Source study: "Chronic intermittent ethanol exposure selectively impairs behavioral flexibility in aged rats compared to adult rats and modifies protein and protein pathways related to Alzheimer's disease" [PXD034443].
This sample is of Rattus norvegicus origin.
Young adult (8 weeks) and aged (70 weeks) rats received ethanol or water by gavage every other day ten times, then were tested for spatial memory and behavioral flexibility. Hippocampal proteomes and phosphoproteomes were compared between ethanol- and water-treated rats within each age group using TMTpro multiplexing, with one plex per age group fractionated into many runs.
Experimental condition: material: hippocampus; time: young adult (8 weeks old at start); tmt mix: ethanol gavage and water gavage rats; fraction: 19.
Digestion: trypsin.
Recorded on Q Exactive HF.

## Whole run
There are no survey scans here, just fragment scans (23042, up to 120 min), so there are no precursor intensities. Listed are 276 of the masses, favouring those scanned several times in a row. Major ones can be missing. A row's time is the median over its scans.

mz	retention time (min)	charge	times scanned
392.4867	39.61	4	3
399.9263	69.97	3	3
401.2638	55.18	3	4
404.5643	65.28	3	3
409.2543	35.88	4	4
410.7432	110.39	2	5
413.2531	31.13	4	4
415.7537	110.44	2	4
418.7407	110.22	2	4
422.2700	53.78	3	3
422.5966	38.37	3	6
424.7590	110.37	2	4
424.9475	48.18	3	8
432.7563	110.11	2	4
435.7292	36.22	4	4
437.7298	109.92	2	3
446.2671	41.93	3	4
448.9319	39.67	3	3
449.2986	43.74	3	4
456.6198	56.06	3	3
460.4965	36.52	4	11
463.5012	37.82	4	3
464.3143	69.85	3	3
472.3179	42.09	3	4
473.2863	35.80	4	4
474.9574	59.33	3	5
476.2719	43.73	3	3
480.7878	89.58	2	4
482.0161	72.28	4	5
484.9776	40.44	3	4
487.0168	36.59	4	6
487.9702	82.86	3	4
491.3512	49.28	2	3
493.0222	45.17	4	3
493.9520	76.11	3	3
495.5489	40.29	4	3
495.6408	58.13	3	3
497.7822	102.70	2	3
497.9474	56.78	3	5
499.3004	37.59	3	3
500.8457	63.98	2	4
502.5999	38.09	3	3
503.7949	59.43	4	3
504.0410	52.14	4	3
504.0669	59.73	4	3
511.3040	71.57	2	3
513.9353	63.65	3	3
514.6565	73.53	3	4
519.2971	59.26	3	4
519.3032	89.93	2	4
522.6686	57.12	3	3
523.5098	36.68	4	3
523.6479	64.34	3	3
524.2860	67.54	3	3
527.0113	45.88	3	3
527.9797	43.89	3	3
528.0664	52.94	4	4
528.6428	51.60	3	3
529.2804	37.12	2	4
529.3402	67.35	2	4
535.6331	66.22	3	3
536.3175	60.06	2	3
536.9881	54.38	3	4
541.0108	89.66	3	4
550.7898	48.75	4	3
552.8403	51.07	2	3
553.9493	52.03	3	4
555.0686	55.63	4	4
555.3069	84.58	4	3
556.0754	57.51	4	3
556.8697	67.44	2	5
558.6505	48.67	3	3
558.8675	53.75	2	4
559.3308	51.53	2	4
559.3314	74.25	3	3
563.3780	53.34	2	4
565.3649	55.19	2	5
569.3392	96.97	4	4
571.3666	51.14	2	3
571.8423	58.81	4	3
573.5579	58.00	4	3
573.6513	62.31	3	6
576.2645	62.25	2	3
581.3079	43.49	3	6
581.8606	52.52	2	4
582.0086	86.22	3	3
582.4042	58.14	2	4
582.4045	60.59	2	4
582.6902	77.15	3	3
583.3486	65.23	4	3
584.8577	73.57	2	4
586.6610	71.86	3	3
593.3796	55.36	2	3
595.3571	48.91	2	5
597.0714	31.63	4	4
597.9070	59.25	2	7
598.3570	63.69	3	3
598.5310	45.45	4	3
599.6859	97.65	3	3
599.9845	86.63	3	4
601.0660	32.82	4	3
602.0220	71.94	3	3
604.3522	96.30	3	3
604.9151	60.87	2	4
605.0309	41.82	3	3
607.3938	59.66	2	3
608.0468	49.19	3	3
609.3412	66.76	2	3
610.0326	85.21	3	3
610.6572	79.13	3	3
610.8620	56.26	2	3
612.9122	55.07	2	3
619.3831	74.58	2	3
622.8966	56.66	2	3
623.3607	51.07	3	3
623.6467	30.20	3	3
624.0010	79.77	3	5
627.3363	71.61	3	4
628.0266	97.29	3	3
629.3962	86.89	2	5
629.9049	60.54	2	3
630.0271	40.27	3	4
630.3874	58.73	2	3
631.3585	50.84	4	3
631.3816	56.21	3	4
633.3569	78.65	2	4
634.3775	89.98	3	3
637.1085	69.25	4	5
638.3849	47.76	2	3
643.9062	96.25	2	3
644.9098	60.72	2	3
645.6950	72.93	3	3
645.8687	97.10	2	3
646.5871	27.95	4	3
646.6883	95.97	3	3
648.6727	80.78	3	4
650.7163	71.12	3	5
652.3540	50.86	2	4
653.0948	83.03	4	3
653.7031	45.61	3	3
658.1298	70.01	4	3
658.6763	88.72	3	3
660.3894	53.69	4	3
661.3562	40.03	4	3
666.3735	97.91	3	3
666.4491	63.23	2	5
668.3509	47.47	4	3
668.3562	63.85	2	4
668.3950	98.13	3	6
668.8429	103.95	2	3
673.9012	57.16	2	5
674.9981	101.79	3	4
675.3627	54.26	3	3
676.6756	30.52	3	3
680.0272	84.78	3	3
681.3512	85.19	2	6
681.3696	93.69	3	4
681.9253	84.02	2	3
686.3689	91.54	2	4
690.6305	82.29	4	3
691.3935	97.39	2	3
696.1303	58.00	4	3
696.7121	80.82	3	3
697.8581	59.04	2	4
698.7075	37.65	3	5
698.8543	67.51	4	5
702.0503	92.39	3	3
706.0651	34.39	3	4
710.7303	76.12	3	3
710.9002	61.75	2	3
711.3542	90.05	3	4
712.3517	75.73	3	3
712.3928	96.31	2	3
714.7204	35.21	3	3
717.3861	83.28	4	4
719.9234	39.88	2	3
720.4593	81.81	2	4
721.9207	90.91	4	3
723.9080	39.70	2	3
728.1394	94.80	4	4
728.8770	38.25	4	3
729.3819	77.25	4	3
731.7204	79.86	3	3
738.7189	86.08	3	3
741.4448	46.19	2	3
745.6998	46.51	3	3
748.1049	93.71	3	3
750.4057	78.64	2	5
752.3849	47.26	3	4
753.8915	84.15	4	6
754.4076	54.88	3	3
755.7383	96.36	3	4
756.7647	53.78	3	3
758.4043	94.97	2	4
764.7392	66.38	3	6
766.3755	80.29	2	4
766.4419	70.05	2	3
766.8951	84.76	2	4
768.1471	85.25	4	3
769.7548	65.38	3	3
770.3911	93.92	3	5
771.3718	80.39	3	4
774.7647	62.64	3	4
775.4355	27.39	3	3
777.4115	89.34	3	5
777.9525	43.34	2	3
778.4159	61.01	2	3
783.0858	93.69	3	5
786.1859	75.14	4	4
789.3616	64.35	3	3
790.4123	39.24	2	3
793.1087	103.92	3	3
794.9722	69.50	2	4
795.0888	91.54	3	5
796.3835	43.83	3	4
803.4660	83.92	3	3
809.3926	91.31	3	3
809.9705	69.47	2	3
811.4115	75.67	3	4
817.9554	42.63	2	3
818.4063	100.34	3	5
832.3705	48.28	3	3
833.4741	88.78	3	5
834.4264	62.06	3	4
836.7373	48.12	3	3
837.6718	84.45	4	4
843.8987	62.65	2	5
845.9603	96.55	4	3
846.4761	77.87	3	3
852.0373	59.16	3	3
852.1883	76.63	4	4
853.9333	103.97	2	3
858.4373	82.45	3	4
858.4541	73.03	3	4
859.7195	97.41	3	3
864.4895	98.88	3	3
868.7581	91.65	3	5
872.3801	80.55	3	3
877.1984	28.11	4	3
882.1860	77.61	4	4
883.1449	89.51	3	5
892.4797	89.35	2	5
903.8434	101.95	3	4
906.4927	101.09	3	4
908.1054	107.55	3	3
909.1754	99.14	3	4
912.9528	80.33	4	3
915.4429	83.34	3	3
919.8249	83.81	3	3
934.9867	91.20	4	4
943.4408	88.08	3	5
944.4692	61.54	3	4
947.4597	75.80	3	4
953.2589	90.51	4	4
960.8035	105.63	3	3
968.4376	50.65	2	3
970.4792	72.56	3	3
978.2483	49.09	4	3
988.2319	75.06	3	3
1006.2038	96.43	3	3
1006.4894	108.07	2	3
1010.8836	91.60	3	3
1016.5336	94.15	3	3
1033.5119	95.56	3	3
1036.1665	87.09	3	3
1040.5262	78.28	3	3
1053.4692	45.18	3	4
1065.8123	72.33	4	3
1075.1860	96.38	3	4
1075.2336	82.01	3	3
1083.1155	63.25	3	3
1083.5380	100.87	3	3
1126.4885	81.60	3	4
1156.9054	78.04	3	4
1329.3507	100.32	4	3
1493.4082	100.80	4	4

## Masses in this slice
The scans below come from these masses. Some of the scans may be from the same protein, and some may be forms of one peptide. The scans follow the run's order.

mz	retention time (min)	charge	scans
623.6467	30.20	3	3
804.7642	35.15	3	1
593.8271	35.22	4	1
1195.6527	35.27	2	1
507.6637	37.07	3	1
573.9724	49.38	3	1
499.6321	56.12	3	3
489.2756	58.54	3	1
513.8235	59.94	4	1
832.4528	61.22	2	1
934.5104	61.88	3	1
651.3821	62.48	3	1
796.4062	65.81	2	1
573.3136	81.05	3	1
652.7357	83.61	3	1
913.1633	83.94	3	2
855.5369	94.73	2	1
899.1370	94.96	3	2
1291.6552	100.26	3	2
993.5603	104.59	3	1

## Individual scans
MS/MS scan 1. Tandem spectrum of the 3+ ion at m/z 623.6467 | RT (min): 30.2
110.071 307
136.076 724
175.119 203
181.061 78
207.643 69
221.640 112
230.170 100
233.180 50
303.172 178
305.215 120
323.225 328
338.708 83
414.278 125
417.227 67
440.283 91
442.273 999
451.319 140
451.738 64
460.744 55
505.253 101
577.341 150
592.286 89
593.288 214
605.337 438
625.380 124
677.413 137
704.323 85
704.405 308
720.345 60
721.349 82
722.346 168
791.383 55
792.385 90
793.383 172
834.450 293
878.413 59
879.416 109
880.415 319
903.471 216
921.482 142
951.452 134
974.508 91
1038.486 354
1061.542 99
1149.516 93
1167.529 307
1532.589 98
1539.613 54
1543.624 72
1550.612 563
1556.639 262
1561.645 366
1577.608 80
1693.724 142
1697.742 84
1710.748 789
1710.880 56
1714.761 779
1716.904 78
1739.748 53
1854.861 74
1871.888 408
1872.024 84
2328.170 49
First choice: (+304.21)-HYVESASAQSGC(+57.02)LR
Confidence: very strong, 99%
Annotation: immonium H 110.071, immonium Y 136.076, y1 175.119, b1(2+) 221.640, b2(2+) 303.172, cleaved tag 305.215, a1 414.278, b4(2+) 417.227, b1 442.273, b5-H2O(2+) 451.738, b5(2+) 460.744, y4 505.253, a2 577.341, y5 592.286, b2 605.337, b3 704.405, y6 720.345, y7 791.383, y8 878.413

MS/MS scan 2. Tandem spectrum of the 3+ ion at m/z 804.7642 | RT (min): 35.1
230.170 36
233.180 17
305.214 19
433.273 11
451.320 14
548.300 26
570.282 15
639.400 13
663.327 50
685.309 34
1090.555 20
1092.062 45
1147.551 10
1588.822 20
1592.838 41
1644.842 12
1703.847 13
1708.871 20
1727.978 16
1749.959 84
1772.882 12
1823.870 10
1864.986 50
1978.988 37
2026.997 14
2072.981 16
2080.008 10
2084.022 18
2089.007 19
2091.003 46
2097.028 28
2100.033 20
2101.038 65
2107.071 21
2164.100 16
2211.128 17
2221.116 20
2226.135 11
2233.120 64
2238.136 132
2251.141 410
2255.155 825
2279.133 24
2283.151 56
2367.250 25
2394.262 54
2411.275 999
First choice: (+304.21)-QDDLGK(+304.21)GGNEESTK(+304.21) with a sodium ion in place of a proton (+21.982 Da) (unlocalised)
Confidence: weak, 40%
Annotation: cleaved tag 305.214, b1 433.273, y1 451.320, b2 548.300, y3 639.400, b3 663.327, y8 1147.551, b10 1644.842, y11 1749.959, y12 1864.986

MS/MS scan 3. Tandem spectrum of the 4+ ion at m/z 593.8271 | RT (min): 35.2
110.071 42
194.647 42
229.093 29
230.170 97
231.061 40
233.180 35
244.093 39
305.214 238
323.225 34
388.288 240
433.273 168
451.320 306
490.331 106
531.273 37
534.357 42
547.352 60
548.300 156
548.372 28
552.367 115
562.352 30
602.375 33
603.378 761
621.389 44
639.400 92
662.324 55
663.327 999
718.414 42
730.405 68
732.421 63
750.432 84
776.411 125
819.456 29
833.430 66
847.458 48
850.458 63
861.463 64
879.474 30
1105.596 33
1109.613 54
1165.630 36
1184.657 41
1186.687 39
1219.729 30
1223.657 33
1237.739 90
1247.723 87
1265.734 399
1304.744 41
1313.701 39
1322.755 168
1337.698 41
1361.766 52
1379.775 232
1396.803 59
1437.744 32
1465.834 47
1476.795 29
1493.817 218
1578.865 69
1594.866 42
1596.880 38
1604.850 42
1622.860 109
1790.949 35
First choice: (+304.21)-QDDLGK(+304.21)GGNEE(-18.01)STK(+304.21)
Confidence: moderate, 65%
Alternative assignments: (+304.21)-QDDLGK(+304.21)GGNEES(-18.01)TK(+304.21) - very weak, 20%; (+304.21)-QDDLGK(+304.21)GGNEEST(-18.01)K(+304.21) - very weak, 5%
Annotation (first sequence): GGN internal 229.093, DD internal 231.061, NE internal 244.093, cleaved tag 305.214, b1 433.273, y1 451.320, GK(+304.21) internal 490.331, b2-NH3 531.273, y2-H2O 534.357, GK(+304.21)G internal 547.352, b2 548.300, y2 552.367, y3-H2O 621.389, y3 639.400, b3 663.327, y4-H2O 732.421, y4 750.432, b4 776.411, b5 833.430, y5-H2O 861.463, y5 879.474, a6 1237.739, b6-H2O 1247.723, b6 1265.734, b7-H2O 1304.744, b7 1322.755, b8-H2O 1361.766, b8 1379.775, a9 1465.834, b9-NH3 1476.795, b9 1493.817, y10-H2O 1578.865, a10 1594.866, y10 1596.880, b10-H2O 1604.850, b10 1622.860

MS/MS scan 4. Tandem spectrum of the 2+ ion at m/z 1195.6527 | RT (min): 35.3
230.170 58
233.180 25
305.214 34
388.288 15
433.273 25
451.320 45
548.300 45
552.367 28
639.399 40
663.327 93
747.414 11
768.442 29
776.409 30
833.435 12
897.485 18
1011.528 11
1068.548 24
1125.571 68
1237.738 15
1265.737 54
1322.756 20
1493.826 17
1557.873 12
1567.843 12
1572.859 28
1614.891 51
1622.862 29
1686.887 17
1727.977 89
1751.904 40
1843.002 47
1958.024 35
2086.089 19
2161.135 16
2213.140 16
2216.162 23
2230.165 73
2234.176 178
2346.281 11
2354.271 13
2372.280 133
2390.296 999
First choice: (+304.21)-QDDLGK(+304.21)GGNEESTK(+304.21)
Confidence: very strong, 99%
Annotation: cleaved tag 305.214, b1 433.273, y1 451.320, b2 548.300, y2 552.367, y3 639.399, b3 663.327, b9(2+) 747.414, y4 768.442, b4 776.409, b5 833.435, y5 897.485, y6 1011.528, y7 1068.548, y8 1125.571, a6 1237.738, b6 1265.737, b7 1322.756, b9 1493.826, y9 1557.873, y10 1614.891, b10 1622.862, y11 1727.977, b11 1751.904, y12 1843.002, y13 1958.024, precursor 2390.296

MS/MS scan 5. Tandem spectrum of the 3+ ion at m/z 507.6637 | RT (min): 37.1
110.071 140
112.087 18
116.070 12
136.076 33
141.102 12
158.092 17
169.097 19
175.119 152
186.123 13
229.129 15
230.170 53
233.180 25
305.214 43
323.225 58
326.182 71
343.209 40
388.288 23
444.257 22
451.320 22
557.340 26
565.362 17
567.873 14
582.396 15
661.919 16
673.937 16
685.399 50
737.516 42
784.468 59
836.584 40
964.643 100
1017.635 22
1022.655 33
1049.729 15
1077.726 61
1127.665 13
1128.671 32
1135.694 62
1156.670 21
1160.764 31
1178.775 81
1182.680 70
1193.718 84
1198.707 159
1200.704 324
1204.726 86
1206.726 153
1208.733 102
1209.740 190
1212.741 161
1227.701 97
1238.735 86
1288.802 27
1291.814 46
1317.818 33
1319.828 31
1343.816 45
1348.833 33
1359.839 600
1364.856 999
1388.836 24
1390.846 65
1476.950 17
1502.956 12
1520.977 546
First choice: (+304.21)-K(+304.21)VQLTPAR
Confidence: strong, 90%
Annotation: immonium R-NH3 112.087, y1-NH3 158.092, y1 175.119, y2-NH3 229.129, cleaved tag 305.214, y3-NH3 326.182, y3 343.209, y4 444.257, y5 557.340, b7(2+) 673.937, y6 685.399, b1 737.516, y7 784.468, b2 836.584, b3 964.643, a4 1049.729, b4 1077.726, b5-H2O 1160.764, b5 1178.775, precursor 1520.977

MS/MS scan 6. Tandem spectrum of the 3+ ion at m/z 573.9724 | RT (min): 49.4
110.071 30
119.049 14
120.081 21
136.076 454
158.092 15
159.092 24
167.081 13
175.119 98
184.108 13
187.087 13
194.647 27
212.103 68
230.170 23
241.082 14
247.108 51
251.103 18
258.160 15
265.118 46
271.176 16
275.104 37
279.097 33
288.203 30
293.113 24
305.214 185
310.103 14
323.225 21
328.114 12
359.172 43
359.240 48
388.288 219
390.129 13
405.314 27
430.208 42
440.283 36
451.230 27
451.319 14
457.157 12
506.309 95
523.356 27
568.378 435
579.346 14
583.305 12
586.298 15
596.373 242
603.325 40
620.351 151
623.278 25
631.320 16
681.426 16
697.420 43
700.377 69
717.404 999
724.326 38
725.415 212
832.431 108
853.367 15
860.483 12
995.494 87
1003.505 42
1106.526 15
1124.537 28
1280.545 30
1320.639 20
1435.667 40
First choice: K(+304.21)YEYDPNFAIR
Confidence: strong, 95%
Annotation: immonium F 120.081, immonium Y 136.076, y1-NH3 158.092, y1 175.119, PN-CO internal 184.108, PN internal 212.103, YD-CO internal 251.103, YE-CO internal 265.118, y2-NH3 271.176, YE-H2O internal 275.104, YD internal 279.097, y2 288.203, YE internal 293.113, cleaved tag 305.214, PNF internal 359.172, y3 359.240, a1 405.314, PNFA internal 430.208, y4 506.309, a2 568.378, b2-NH3 579.346, b2 596.373, y5-NH3 603.325, y5 620.351, a3 697.420, y6-NH3 700.377, y6 717.404, b3 725.415, y7 832.431, y8 995.494, b5 1003.505, y9-H2O 1106.526, y9 1124.537

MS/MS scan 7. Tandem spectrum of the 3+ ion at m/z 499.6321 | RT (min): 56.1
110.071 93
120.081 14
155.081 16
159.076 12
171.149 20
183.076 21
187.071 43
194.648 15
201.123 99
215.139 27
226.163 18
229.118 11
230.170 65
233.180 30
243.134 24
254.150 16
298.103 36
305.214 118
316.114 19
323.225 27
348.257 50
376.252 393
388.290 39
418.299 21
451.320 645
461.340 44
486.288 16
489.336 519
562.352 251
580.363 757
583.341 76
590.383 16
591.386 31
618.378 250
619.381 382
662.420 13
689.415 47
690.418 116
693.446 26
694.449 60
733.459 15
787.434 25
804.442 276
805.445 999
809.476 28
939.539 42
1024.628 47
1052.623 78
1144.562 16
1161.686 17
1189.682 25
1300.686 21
First choice: (+304.21)-AIEADIEK(+304.21)
Confidence: very strong, 99%
Annotation: AD-CO internal 159.076, AD internal 187.071, DI-CO internal 201.123, IE-CO internal 215.139, y1(2+) 226.163, DI internal 229.118, IE internal 243.134, EAD-H2O internal 298.103, cleaved tag 305.214, EAD internal 316.114, a1 348.257, b1 376.252, y1 451.320, a2 461.340, b2 489.336, y2-H2O 562.352, y2 580.363, a3 590.383, b3 618.378, b4 689.415, y3 693.446, b5 804.442

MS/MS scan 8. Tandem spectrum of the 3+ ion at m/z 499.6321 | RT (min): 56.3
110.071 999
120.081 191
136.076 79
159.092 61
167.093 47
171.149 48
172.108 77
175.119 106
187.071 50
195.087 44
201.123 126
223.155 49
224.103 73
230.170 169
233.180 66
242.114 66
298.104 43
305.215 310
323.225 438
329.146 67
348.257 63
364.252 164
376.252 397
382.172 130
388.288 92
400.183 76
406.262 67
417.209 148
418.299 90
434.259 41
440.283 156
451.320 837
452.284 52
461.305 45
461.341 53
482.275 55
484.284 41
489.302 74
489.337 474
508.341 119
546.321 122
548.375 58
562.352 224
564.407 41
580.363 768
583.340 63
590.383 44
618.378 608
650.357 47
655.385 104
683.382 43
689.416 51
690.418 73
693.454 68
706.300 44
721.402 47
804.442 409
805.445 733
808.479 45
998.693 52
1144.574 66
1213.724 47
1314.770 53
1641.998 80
The same precursor as scan 7 and at about the same time. Shared peaks include scan 7's b1, b2, b3, b4, b5, y1, y2 and y3.
First choice: (+304.21)-AIEADIEK(+304.21)
Confidence: very strong, 99%
Annotation: cleaved tag 305.215, a1 348.257, b1 376.252, y1 451.320, a2 461.341, b2 489.337, y2-H2O 562.352, y2 580.363, a3 590.383, b3 618.378, b4 689.416, y3 693.454, b5 804.442, y4 808.479

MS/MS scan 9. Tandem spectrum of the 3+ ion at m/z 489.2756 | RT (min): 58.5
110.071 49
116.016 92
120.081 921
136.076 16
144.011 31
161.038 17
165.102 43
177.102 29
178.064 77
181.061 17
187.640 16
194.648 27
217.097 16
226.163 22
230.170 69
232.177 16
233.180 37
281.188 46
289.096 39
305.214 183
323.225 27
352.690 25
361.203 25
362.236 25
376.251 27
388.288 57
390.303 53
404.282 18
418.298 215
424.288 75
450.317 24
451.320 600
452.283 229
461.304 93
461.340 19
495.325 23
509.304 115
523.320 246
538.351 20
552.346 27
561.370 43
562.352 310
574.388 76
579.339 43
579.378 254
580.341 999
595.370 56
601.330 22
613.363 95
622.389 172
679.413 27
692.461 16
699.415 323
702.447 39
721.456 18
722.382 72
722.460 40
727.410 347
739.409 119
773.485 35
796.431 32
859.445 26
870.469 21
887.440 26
First choice: (+304.21)-FAGFC(+57.02)QK(+304.21)
Confidence: very strong, 99%
Annotation: immonium F 120.081, y1(2+) 226.163, C(+57.02)Q internal 289.096, cleaved tag 305.214, a1 424.288, y1 451.320, b1 452.283, a2 495.325, b2 523.320, a3 552.346, y2-H2O 561.370, y2-NH3 562.352, y2 579.378, b3 580.341, a4 699.415, y3-NH3 722.382, b4 727.410, y3 739.409, a5 859.445, b5 887.440

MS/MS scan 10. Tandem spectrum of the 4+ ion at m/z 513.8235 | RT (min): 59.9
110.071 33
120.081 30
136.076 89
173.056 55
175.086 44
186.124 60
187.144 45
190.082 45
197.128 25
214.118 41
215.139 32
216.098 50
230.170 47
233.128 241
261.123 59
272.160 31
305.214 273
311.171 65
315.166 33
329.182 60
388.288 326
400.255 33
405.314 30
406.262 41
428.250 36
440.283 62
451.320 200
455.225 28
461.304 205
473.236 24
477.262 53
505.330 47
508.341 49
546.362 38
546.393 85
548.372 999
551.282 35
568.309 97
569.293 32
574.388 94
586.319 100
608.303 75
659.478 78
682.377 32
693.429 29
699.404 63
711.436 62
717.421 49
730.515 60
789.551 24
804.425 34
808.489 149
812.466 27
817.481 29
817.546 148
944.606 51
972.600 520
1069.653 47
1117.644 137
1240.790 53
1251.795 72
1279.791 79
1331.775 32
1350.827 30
First choice: ITNVSAIIK(+304.21)PYPK(+304.21)
Confidence: very strong, 99%
Annotation: immonium Y 136.076, a2 187.144, b2-H2O 197.128, b2 215.139, SAI internal 272.160, cleaved tag 305.214, b3-H2O 311.171, TNV internal 315.166, b3 329.182, a4 400.255, b4 428.250, y1 451.320, y2 548.372, b6-H2O 568.309, b6-NH3 569.293, b6 586.319, IIK(+304.21) internal 659.478, b7-NH3 682.377, y3-H2O 693.429, b7 699.404, y3 711.436, AIIK(+304.21) internal 730.515, y4 808.489, y5 1240.790

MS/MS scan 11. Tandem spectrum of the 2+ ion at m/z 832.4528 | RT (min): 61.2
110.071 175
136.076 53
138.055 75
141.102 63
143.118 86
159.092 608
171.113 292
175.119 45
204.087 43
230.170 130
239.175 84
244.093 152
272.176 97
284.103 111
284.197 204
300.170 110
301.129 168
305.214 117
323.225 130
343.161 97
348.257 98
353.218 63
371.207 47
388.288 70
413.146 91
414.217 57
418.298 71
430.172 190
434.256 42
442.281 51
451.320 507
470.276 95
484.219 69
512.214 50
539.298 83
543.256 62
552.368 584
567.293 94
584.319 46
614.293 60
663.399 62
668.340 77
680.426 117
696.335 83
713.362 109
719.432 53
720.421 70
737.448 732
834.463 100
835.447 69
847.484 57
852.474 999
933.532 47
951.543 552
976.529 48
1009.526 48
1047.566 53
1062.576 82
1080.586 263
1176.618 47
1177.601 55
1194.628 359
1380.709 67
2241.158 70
First choice: VALWNEVDGQTK(+304.21)
Confidence: very strong, 99%
Annotation: a2 143.118, immonium W 159.092, b2 171.113, NE internal 244.093, LW-CO internal 272.176, b3 284.197, LW internal 300.170, WN internal 301.129, cleaved tag 305.214, NEV internal 343.161, ALW internal 371.207, LWN internal 414.217, WNE internal 430.172, a4 442.281, y1 451.320, b4 470.276, LWNE internal 543.256, y2 552.368, b5-NH3 567.293, b5 584.319, y3-NH3 663.399, y3 680.426, b6-NH3 696.335, b6 713.362, y4-H2O 719.432, y4-NH3 720.421, y4 737.448, y5-H2O 834.463, y5-NH3 835.447, y5 852.474, y6-H2O 933.532, y6 951.543, y7-H2O 1062.576, y7 1080.586, y8-H2O 1176.618, y8-NH3 1177.601, y8 1194.628, y9 1380.709

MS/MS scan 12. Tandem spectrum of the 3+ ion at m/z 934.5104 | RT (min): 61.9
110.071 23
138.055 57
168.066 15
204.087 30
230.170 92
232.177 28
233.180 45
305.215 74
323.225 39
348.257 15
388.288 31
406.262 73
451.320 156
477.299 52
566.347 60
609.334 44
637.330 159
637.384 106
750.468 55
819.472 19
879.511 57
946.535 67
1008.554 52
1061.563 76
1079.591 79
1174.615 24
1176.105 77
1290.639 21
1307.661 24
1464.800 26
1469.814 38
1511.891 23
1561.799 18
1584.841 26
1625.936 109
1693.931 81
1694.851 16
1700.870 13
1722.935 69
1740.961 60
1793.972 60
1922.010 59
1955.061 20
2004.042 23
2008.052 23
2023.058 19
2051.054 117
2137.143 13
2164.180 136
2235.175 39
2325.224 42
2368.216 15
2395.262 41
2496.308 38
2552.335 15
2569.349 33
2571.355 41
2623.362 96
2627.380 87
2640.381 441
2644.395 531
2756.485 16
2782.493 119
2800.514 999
First choice: (+304.21)-TAC(+57.02)PLVDDNK(+304.21)AEEIADK(+304.21)
Confidence: very strong, 99%
Annotation: cleaved tag 305.215, b1 406.262, y1 451.320, b2 477.299, y2 566.347, a3 609.334, b3 637.330, y3 637.384, y4 750.468, y5 879.511, b6 946.535, y6 1008.554, b7 1061.563, y7 1079.591, b16(2+) 1176.105, b9 1290.639, y8 1511.891, y9 1625.936, b10 1722.935, y10 1740.961, b11 1793.972, y12 1955.061, y15 2325.224

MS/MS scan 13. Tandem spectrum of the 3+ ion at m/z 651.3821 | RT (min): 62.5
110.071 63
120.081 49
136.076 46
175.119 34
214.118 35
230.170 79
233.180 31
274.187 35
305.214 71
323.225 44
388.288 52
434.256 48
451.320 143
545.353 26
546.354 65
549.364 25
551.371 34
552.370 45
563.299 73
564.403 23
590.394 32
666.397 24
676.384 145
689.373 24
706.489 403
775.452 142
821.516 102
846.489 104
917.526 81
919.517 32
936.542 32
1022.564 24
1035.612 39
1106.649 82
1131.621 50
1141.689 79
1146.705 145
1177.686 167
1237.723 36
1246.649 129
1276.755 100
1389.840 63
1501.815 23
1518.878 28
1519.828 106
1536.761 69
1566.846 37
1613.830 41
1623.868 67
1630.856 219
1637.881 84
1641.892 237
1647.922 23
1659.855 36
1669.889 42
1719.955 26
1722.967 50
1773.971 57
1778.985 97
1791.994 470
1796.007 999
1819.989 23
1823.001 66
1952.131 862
First choice: (+304.21)-EELVAAVDDVRK(+304.21)
Confidence: very strong, 99%
Annotation: cleaved tag 305.214, b1 434.256, y1 451.320, b2 563.299, y2-NH3 590.394, b3 676.384, y3 706.489, b4 775.452, y4 821.516, b5 846.489, b6 917.526, y5-NH3 919.517, y5 936.542, y6 1035.612, y7 1106.649, b8 1131.621, y8 1177.686, b9 1246.649, y9 1276.755, y10 1389.840, b11 1501.815, y11 1518.878, precursor 1952.131

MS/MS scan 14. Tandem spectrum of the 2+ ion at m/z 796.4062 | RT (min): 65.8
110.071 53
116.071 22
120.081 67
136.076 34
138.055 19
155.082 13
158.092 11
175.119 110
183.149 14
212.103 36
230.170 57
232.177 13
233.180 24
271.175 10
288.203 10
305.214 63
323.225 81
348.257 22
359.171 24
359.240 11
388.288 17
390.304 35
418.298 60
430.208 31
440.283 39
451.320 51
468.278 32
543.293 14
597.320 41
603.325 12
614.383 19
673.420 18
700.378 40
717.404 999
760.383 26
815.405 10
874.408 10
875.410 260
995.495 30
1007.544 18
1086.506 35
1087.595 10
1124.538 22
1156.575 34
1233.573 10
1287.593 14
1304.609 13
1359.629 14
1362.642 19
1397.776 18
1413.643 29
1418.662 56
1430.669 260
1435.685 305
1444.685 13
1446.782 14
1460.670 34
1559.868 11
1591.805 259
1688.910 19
Relative to scan 6, this peptide measures about 128.10 Da lighter. Shared peaks include scan 6's y1, y2, y3, y6, y8 and y9. Moved by the same mass: scan 6's b2 to 468.278 (b1 here), b3 to 597.320 (b2 here), b5 to 875.410 (b4 here).
First choice: (+304.21)-YEYDPNFAIR
Confidence: very strong, 99%
Annotation: immonium F 120.081, immonium Y 136.076, y1-NH3 158.092, y1 175.119, PN internal 212.103, y2-NH3 271.175, y2 288.203, cleaved tag 305.214, PNF internal 359.171, y3 359.240, PNFA internal 430.208, a1 440.283, b1 468.278, PNFAI internal 543.293, b2 597.320, y5-NH3 603.325, y6-NH3 700.378, y6 717.404, b3 760.383, y7-NH3 815.405, b4 875.410, y8 995.495, b6 1086.506, y9 1124.538, b7 1233.573, b8-NH3 1287.593, b8 1304.609, precursor 1591.805

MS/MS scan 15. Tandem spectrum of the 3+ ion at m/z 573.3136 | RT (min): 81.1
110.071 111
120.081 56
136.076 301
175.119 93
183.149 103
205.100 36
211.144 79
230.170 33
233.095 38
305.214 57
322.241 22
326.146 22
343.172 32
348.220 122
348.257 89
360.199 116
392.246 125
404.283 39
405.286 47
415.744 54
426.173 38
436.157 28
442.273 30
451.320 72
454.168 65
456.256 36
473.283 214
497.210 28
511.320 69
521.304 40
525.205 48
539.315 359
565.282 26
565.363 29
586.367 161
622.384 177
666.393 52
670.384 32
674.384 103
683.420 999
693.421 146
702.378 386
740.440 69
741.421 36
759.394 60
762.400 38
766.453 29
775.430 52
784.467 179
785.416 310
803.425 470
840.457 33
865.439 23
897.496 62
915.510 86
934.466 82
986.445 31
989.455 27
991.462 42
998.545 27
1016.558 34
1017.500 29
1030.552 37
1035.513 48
First choice: (+304.21)-SFYTMTPLLGQR
Confidence: very strong, 99%
Annotation: immonium F 120.081, immonium Y 136.076, y1 175.119, PL-CO internal 183.149, TM-CO internal 205.100, PL internal 211.144, TM internal 233.095, cleaved tag 305.214, y3-NH3 343.172, y3 360.199, b1 392.246, y4-NH3 456.256, y4 473.283, YTMT internal 497.210, a2 511.320, b2-H2O 521.304, b2 539.315, y5 586.367, y6-NH3 666.393, a3 674.384, y6 683.420, b3 702.378, y7-H2O 766.453, a4 775.430, y7 784.467, b4-H2O 785.416, b4 803.425, y8-H2O 897.496, y8 915.510, b5 934.466, y9-H2O 998.545, y9 1016.558, b6-H2O 1017.500, b6 1035.513

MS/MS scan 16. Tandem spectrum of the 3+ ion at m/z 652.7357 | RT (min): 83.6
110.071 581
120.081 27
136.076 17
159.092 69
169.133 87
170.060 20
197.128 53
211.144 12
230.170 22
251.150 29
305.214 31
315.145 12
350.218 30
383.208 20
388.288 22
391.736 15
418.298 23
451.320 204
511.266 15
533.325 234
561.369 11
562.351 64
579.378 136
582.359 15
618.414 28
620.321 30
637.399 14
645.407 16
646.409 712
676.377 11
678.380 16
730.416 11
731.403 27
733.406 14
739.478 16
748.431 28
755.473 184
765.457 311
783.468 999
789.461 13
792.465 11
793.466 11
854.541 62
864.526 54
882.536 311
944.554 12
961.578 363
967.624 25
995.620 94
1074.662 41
First choice: (+304.21)-LDLHVIPVWQK(+304.21)
Confidence: very strong, 99%
Annotation: immonium H 110.071, immonium W 159.092, PV-CO internal 169.133, PV internal 197.128, IP internal 211.144, LH internal 251.150, cleaved tag 305.214, WQ internal 315.145, LHV internal 350.218, PVW internal 383.208, b1 418.298, y1 451.320, PVWQ internal 511.266, b2 533.325, y2-H2O 561.369, y2-NH3 562.351, y2 579.378, a3 618.414, b3 646.409, y3-NH3 748.431, a4 755.473, y3 765.457, b4 783.468, a5 854.541, y4 864.526, b5 882.536, y5-NH3 944.554, y5 961.578, a6 967.624, b6 995.620, y6 1074.662

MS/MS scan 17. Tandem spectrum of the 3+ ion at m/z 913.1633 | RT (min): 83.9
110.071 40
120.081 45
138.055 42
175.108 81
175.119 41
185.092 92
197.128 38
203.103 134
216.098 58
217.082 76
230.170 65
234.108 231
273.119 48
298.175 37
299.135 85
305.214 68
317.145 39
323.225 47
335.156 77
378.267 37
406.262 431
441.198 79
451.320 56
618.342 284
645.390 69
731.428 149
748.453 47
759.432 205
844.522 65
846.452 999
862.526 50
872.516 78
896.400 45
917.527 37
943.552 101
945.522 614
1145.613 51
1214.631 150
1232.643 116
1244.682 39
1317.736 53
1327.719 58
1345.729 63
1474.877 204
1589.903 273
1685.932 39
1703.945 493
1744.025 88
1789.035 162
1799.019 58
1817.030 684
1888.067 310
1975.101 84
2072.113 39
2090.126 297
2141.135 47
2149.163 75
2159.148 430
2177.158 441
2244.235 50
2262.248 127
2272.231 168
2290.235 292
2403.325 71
First choice: (+304.21)-TPDLDVPK(+304.21)DNIASDSLLTTN
Confidence: very strong, 99%
Annotation: TT-CO internal 175.108, TT-H2O internal 185.092, VP internal 197.128, TT internal 203.103, y2-H2O 216.098, y2-NH3 217.082, y2 234.108, cleaved tag 305.214, y3-H2O 317.145, y3 335.156, a1 378.267, b1 406.262, PDLD internal 441.198, b3 618.342, PK(+304.21)D internal 645.390, b4 731.428, PK(+304.21)DN internal 759.432, b5 846.452, PK(+304.21)DNI internal 872.516, a6 917.527, PK(+304.21)DNIA internal 943.552, b6 945.522, b8 1474.877, b9 1589.903, b10-H2O 1685.932, b10 1703.945, a11 1789.035, b11-H2O 1799.019, b11 1817.030, b12 1888.067, b13 1975.101, b14-H2O 2072.113, b14 2090.126, a15 2149.163, b15-H2O 2159.148, b15 2177.158, a16 2262.248, b16-H2O 2272.231, b16 2290.235, b17 2403.325

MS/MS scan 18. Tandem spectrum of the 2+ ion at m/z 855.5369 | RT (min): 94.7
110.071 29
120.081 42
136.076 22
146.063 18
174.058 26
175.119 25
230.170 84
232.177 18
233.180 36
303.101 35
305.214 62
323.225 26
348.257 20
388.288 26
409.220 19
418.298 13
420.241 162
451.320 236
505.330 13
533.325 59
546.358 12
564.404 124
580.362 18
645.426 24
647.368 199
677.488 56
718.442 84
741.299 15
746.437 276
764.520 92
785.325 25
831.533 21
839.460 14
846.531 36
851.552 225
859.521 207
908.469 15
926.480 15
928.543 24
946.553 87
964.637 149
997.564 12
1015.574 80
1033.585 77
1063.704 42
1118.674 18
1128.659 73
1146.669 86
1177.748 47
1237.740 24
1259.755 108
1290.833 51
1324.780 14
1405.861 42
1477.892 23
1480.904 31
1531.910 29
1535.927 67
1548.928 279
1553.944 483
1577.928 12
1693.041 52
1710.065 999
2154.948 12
First choice: (+304.21)-DLNVISSLLK(+304.21)
Confidence: very strong, 99%
Annotation: cleaved tag 305.214, b1 420.241, y1 451.320, a2 505.330, b2 533.325, y2 564.404, b3 647.368, y3 677.488, a4 718.442, b4 746.437, y4 764.520, precursor-H2O(2+) 846.531, y5 851.552, b5 859.521, b6-H2O 928.543, b6 946.553, y6 964.637, b7-H2O 1015.574, b7 1033.585, y7 1063.704, a8 1118.674, b8-H2O 1128.659, b8 1146.669, y8 1177.748, b9 1259.755, y9 1290.833, precursor 1710.065

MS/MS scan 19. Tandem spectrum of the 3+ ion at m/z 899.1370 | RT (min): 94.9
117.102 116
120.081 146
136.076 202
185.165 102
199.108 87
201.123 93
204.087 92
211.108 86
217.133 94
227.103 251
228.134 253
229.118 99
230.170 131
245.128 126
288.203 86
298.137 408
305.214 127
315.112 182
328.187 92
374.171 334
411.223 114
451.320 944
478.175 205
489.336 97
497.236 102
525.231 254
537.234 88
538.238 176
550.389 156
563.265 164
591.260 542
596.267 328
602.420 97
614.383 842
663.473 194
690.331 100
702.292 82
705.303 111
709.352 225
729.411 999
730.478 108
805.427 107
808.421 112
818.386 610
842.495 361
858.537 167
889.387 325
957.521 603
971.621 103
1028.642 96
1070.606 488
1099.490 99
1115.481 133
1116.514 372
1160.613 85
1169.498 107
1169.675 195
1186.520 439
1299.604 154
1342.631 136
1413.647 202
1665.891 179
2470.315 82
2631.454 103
First choice: VQPGC(+57.02)YLPSNPEAIVLDIDYK(+304.21)
Confidence: very strong, 99%
Annotation: immonium Y 136.076, PE-CO internal 199.108, LD-CO internal 201.123, b2-NH3 211.108, PE internal 227.103, b2 228.134, LD internal 229.118, PEA internal 298.137, cleaved tag 305.214, PGC(+57.02) internal 315.112, VLD internal 328.187, PEAI internal 411.223, y1 451.320, PGC(+57.02)Y internal 478.175, PSNPE internal 525.231, PGC(+57.02)YL internal 591.260, PSNPEA internal 596.267, y2 614.383, b6 705.303, y3 729.411, b7 818.386, y4 842.495, y5 957.521, y6 1070.606, b10-NH3 1099.490, b10 1116.514, y7 1169.675, b13 1413.647

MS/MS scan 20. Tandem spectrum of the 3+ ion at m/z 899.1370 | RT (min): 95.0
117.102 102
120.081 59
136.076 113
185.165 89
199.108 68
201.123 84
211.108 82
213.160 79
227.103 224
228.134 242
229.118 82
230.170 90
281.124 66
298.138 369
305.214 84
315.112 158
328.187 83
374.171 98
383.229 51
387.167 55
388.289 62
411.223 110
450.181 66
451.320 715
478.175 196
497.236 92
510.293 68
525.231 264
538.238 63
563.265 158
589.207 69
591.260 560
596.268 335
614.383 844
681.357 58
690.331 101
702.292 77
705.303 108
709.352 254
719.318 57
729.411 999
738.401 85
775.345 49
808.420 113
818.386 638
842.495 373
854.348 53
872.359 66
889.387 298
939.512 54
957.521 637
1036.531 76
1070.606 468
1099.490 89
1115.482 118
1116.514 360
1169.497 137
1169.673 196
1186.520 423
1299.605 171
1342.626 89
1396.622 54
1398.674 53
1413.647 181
The same precursor as scan 19 and at about the same time. Shared peaks include that scan's b13, y1, y2, y3, y4, y5, y6 and y7.
First choice: VQPGC(+57.02)YLPSNPEAIVLDIDYK(+304.21)
Confidence: very strong, 99%
Annotation: immonium Y 136.076, IV-CO internal 185.165, PE-CO internal 199.108, LD-CO internal 201.123, b2-NH3 211.108, IV internal 213.160, PE internal 227.103, b2 228.134, LD internal 229.118, PEA internal 298.138, cleaved tag 305.214, PGC(+57.02) internal 315.112, VLD internal 328.187, PEAI internal 411.223, y1 451.320, PGC(+57.02)Y internal 478.175, PEAIV internal 510.293, PSNPE internal 525.231, PGC(+57.02)YL internal 591.260, PSNPEA internal 596.268, y2 614.383, b6 705.303, y3 729.411, b7 818.386, y4 842.495, y14(2+) 939.512, y5 957.521, y6 1070.606, b10-NH3 1099.490, b10 1116.514, y7 1169.673, b13-NH3 1396.622, b13 1413.647

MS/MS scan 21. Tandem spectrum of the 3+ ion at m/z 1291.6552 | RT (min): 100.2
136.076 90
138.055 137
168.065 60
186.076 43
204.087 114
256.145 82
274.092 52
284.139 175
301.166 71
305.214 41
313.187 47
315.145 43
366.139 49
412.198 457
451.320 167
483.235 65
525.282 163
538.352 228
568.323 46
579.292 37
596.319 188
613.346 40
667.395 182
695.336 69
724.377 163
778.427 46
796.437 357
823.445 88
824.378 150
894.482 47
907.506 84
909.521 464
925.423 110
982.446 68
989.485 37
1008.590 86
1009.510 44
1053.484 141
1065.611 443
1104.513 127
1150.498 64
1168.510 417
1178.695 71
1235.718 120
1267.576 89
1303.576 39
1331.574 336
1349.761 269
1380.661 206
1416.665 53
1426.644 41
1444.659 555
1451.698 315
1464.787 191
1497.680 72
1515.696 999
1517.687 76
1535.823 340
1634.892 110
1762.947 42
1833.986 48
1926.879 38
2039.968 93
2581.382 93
First choice: (+304.21)-M(+15.99)NEETGADYLAPWQLAQVADGGGLGVIEESK(+304.21)
Confidence: very strong, 99%
Annotation: immonium Y 136.076, PW-CO internal 256.145, PW internal 284.139, cleaved tag 305.214, QLA internal 313.187, WQ internal 315.145, PWQ internal 412.198, y1 451.320, APWQ internal 483.235, PWQL internal 525.282, y2 538.352, PWQLA internal 596.319, y3 667.395, b3 695.336, y12-NH3(2+) 724.377, y4-H2O 778.427, y4 796.437, b4 824.378, y5 909.521, b5 925.423, b6 982.446, b7-CH4SO 989.485, y6 1008.590, b7 1053.484, y7 1065.611, b8-CH4SO 1104.513, b8-H2O 1150.498, b8 1168.510, y8 1178.695, y9 1235.718, b9-CH4SO 1267.576, a9 1303.576, b9 1331.574, y11 1349.761, b10-CH4SO 1380.661, a10 1416.665, b10-H2O 1426.644, b10 1444.659, b11-CH4SO 1451.698, y12 1464.787, b11-H2O 1497.680, b11 1515.696, y13 1535.823, y14 1634.892, y15 1762.947, y16 1833.986, b14 1926.879, b15 2039.968

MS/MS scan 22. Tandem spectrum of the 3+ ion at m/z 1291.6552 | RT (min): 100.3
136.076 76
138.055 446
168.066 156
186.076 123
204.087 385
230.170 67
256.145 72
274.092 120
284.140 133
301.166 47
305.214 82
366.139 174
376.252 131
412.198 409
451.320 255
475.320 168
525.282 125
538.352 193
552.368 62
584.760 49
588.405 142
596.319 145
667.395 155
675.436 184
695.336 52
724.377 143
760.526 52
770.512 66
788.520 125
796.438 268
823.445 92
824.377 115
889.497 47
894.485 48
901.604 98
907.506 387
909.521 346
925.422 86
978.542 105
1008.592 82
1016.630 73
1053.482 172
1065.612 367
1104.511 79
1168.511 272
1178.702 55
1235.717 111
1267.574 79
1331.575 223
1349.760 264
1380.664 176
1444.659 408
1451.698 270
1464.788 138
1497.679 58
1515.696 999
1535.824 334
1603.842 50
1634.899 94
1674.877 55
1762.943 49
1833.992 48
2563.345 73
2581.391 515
The same precursor as scan 21 and at about the same time. Shared peaks include that scan's y8, y9, y11, y12, y13, y14, y15 and y16.
First choice: (+304.21)-M(+15.99)NEETGADYLAPWQLAQVADGGGLGVIEESK(+304.21)
Confidence: very strong, 99%
Annotation: immonium Y 136.076, PW-CO internal 256.145, PW internal 284.140, cleaved tag 305.214, PWQ internal 412.198, y1 451.320, PWQL internal 525.282, y2 538.352, PWQLA internal 596.319, y3 667.395, b3 695.336, y12-NH3(2+) 724.377, y4 796.438, b4 824.377, y5 909.521, b5 925.422, y6 1008.592, b7 1053.482, y7 1065.612, b8-CH4SO 1104.511, b8 1168.511, y8 1178.702, y9 1235.717, b9-CH4SO 1267.574, b9 1331.575, y11 1349.760, b10-CH4SO 1380.664, b10 1444.659, b11-CH4SO 1451.698, y12 1464.788, b11-H2O 1497.679, b11 1515.696, y13 1535.824, y14 1634.899, y15 1762.943, y16 1833.992

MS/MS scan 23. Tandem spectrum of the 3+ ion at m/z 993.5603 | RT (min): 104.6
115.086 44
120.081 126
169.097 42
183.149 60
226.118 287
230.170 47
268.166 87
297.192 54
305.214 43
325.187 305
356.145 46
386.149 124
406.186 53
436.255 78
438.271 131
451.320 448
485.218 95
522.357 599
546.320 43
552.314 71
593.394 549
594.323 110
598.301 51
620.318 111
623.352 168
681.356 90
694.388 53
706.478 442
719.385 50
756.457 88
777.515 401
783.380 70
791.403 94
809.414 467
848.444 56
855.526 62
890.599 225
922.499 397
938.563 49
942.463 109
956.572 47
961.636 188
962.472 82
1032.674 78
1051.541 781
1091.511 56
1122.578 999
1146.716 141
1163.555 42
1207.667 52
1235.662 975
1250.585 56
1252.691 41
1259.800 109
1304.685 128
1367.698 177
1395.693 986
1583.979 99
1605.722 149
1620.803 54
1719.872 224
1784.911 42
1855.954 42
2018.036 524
First choice: (+304.21)-MSASQLEALC(+57.02)PQVINAALALAAK(+304.21)
Confidence: very strong, 99%
Annotation: PQ internal 226.118, cleaved tag 305.214, PQV internal 325.187, C(+57.02)PQ internal 386.149, b1 436.255, PQVI internal 438.271, y1 451.320, C(+57.02)PQV internal 485.218, y2 522.357, PQVIN internal 552.314, y3 593.394, b3 594.323, PQVINA internal 623.352, b4 681.356, y4 706.478, y5 777.515, b5-H2O 791.403, b5 809.414, y6 890.599, b6 922.499, y7 961.636, y8 1032.674, b7 1051.541, b8 1122.578, y9 1146.716, a9 1207.667, b9 1235.662, y10 1259.800, a10 1367.698, b10 1395.693, y13 1583.979, b12 1620.803, b13 1719.872, b16 2018.036

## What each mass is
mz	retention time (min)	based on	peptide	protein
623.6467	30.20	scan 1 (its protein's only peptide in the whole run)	(+304.21)-HYVESASAQSGC(+57.02)LR	Necab1 (rests on one peptide)
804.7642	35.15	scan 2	(+304.21)-QDDLGK(+304.21)GGNEESTK(+304.21) with a sodium ion in place of a proton (+21.982 Da); the site is not settled (only a guess)	Sod1, if the peptide is right
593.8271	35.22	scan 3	(+304.21)-QDDLGK(+304.21)GGNEE(-18.01)STK(+304.21) (site uncertain)	Sod1
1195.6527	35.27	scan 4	(+304.21)-QDDLGK(+304.21)GGNEESTK(+304.21)	Sod1
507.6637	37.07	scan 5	(+304.21)-K(+304.21)VQLTPAR	Arhgap23
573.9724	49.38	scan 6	K(+304.21)YEYDPNFAIR	Nt5dc3
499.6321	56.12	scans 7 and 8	(+304.21)-AIEADIEK(+304.21)	Nt5dc3
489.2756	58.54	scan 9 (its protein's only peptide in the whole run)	(+304.21)-FAGFC(+57.02)QK(+304.21)	Nagk (rests on one peptide)
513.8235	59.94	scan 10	ITNVSAIIK(+304.21)PYPK(+304.21)	Pi4ka
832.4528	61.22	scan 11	VALWNEVDGQTK(+304.21)	Wdr44
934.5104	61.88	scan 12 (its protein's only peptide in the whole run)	(+304.21)-TAC(+57.02)PLVDDNK(+304.21)AEEIADK(+304.21)	Astn2 (rests on one peptide)
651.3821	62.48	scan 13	(+304.21)-EELVAAVDDVRK(+304.21)	Ctnna1
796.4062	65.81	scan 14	(+304.21)-YEYDPNFAIR	Nt5dc3
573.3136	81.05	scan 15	(+304.21)-SFYTMTPLLGQR	Ephx1
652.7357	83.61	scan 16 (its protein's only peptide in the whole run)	(+304.21)-LDLHVIPVWQK(+304.21)	Pcsk1 (rests on one peptide)
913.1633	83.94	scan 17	(+304.21)-TPDLDVPK(+304.21)DNIASDSLLTTN	Wdr44
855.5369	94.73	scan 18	(+304.21)-DLNVISSLLK(+304.21)	Arhgap23
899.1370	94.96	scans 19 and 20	VQPGC(+57.02)YLPSNPEAIVLDIDYK(+304.21)	Pi4ka
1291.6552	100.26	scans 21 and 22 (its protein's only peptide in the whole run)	(+304.21)-M(+15.99)NEETGADYLAPWQLAQVADGGGLGVIEESK(+304.21)	Ptgr2 (rests on one peptide)
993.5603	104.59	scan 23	(+304.21)-MSASQLEALC(+57.02)PQVINAALALAAK(+304.21)	Ctnna1

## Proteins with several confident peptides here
- Scans 5 and 18: 2 peptides of Rho GTPase activating protein 23 (Arhgap23, F1M2D4). These scans cover residues 529-536 and 1000-1009 of its 1505 residues.
- Scans 6, 7, 8 and 14: 3 peptides of 5'-nucleotidase domain containing 3 (Nt5dc3, D3ZAI6). These scans cover residues 136-146 and 264-271 of its 546 residues.
- Scans 10, 19 and 20: 2 peptides of Phosphatidylinositol 4-kinase alpha (Pi4ka, O08662). These scans cover residues 1735-1747 and 1764-1784 of its 2096 residues.
- Scans 11 and 17: 2 peptides of WD repeat-containing protein 44 (Wdr44, Q9R037). These scans cover residues 263-282 and 677-688 of its 908 residues.
- Scans 13 and 23: 2 peptides of Catenin alpha-1 (Ctnna1, Q5U302). These scans cover residues 102-113 and 468-490 of its 922 residues.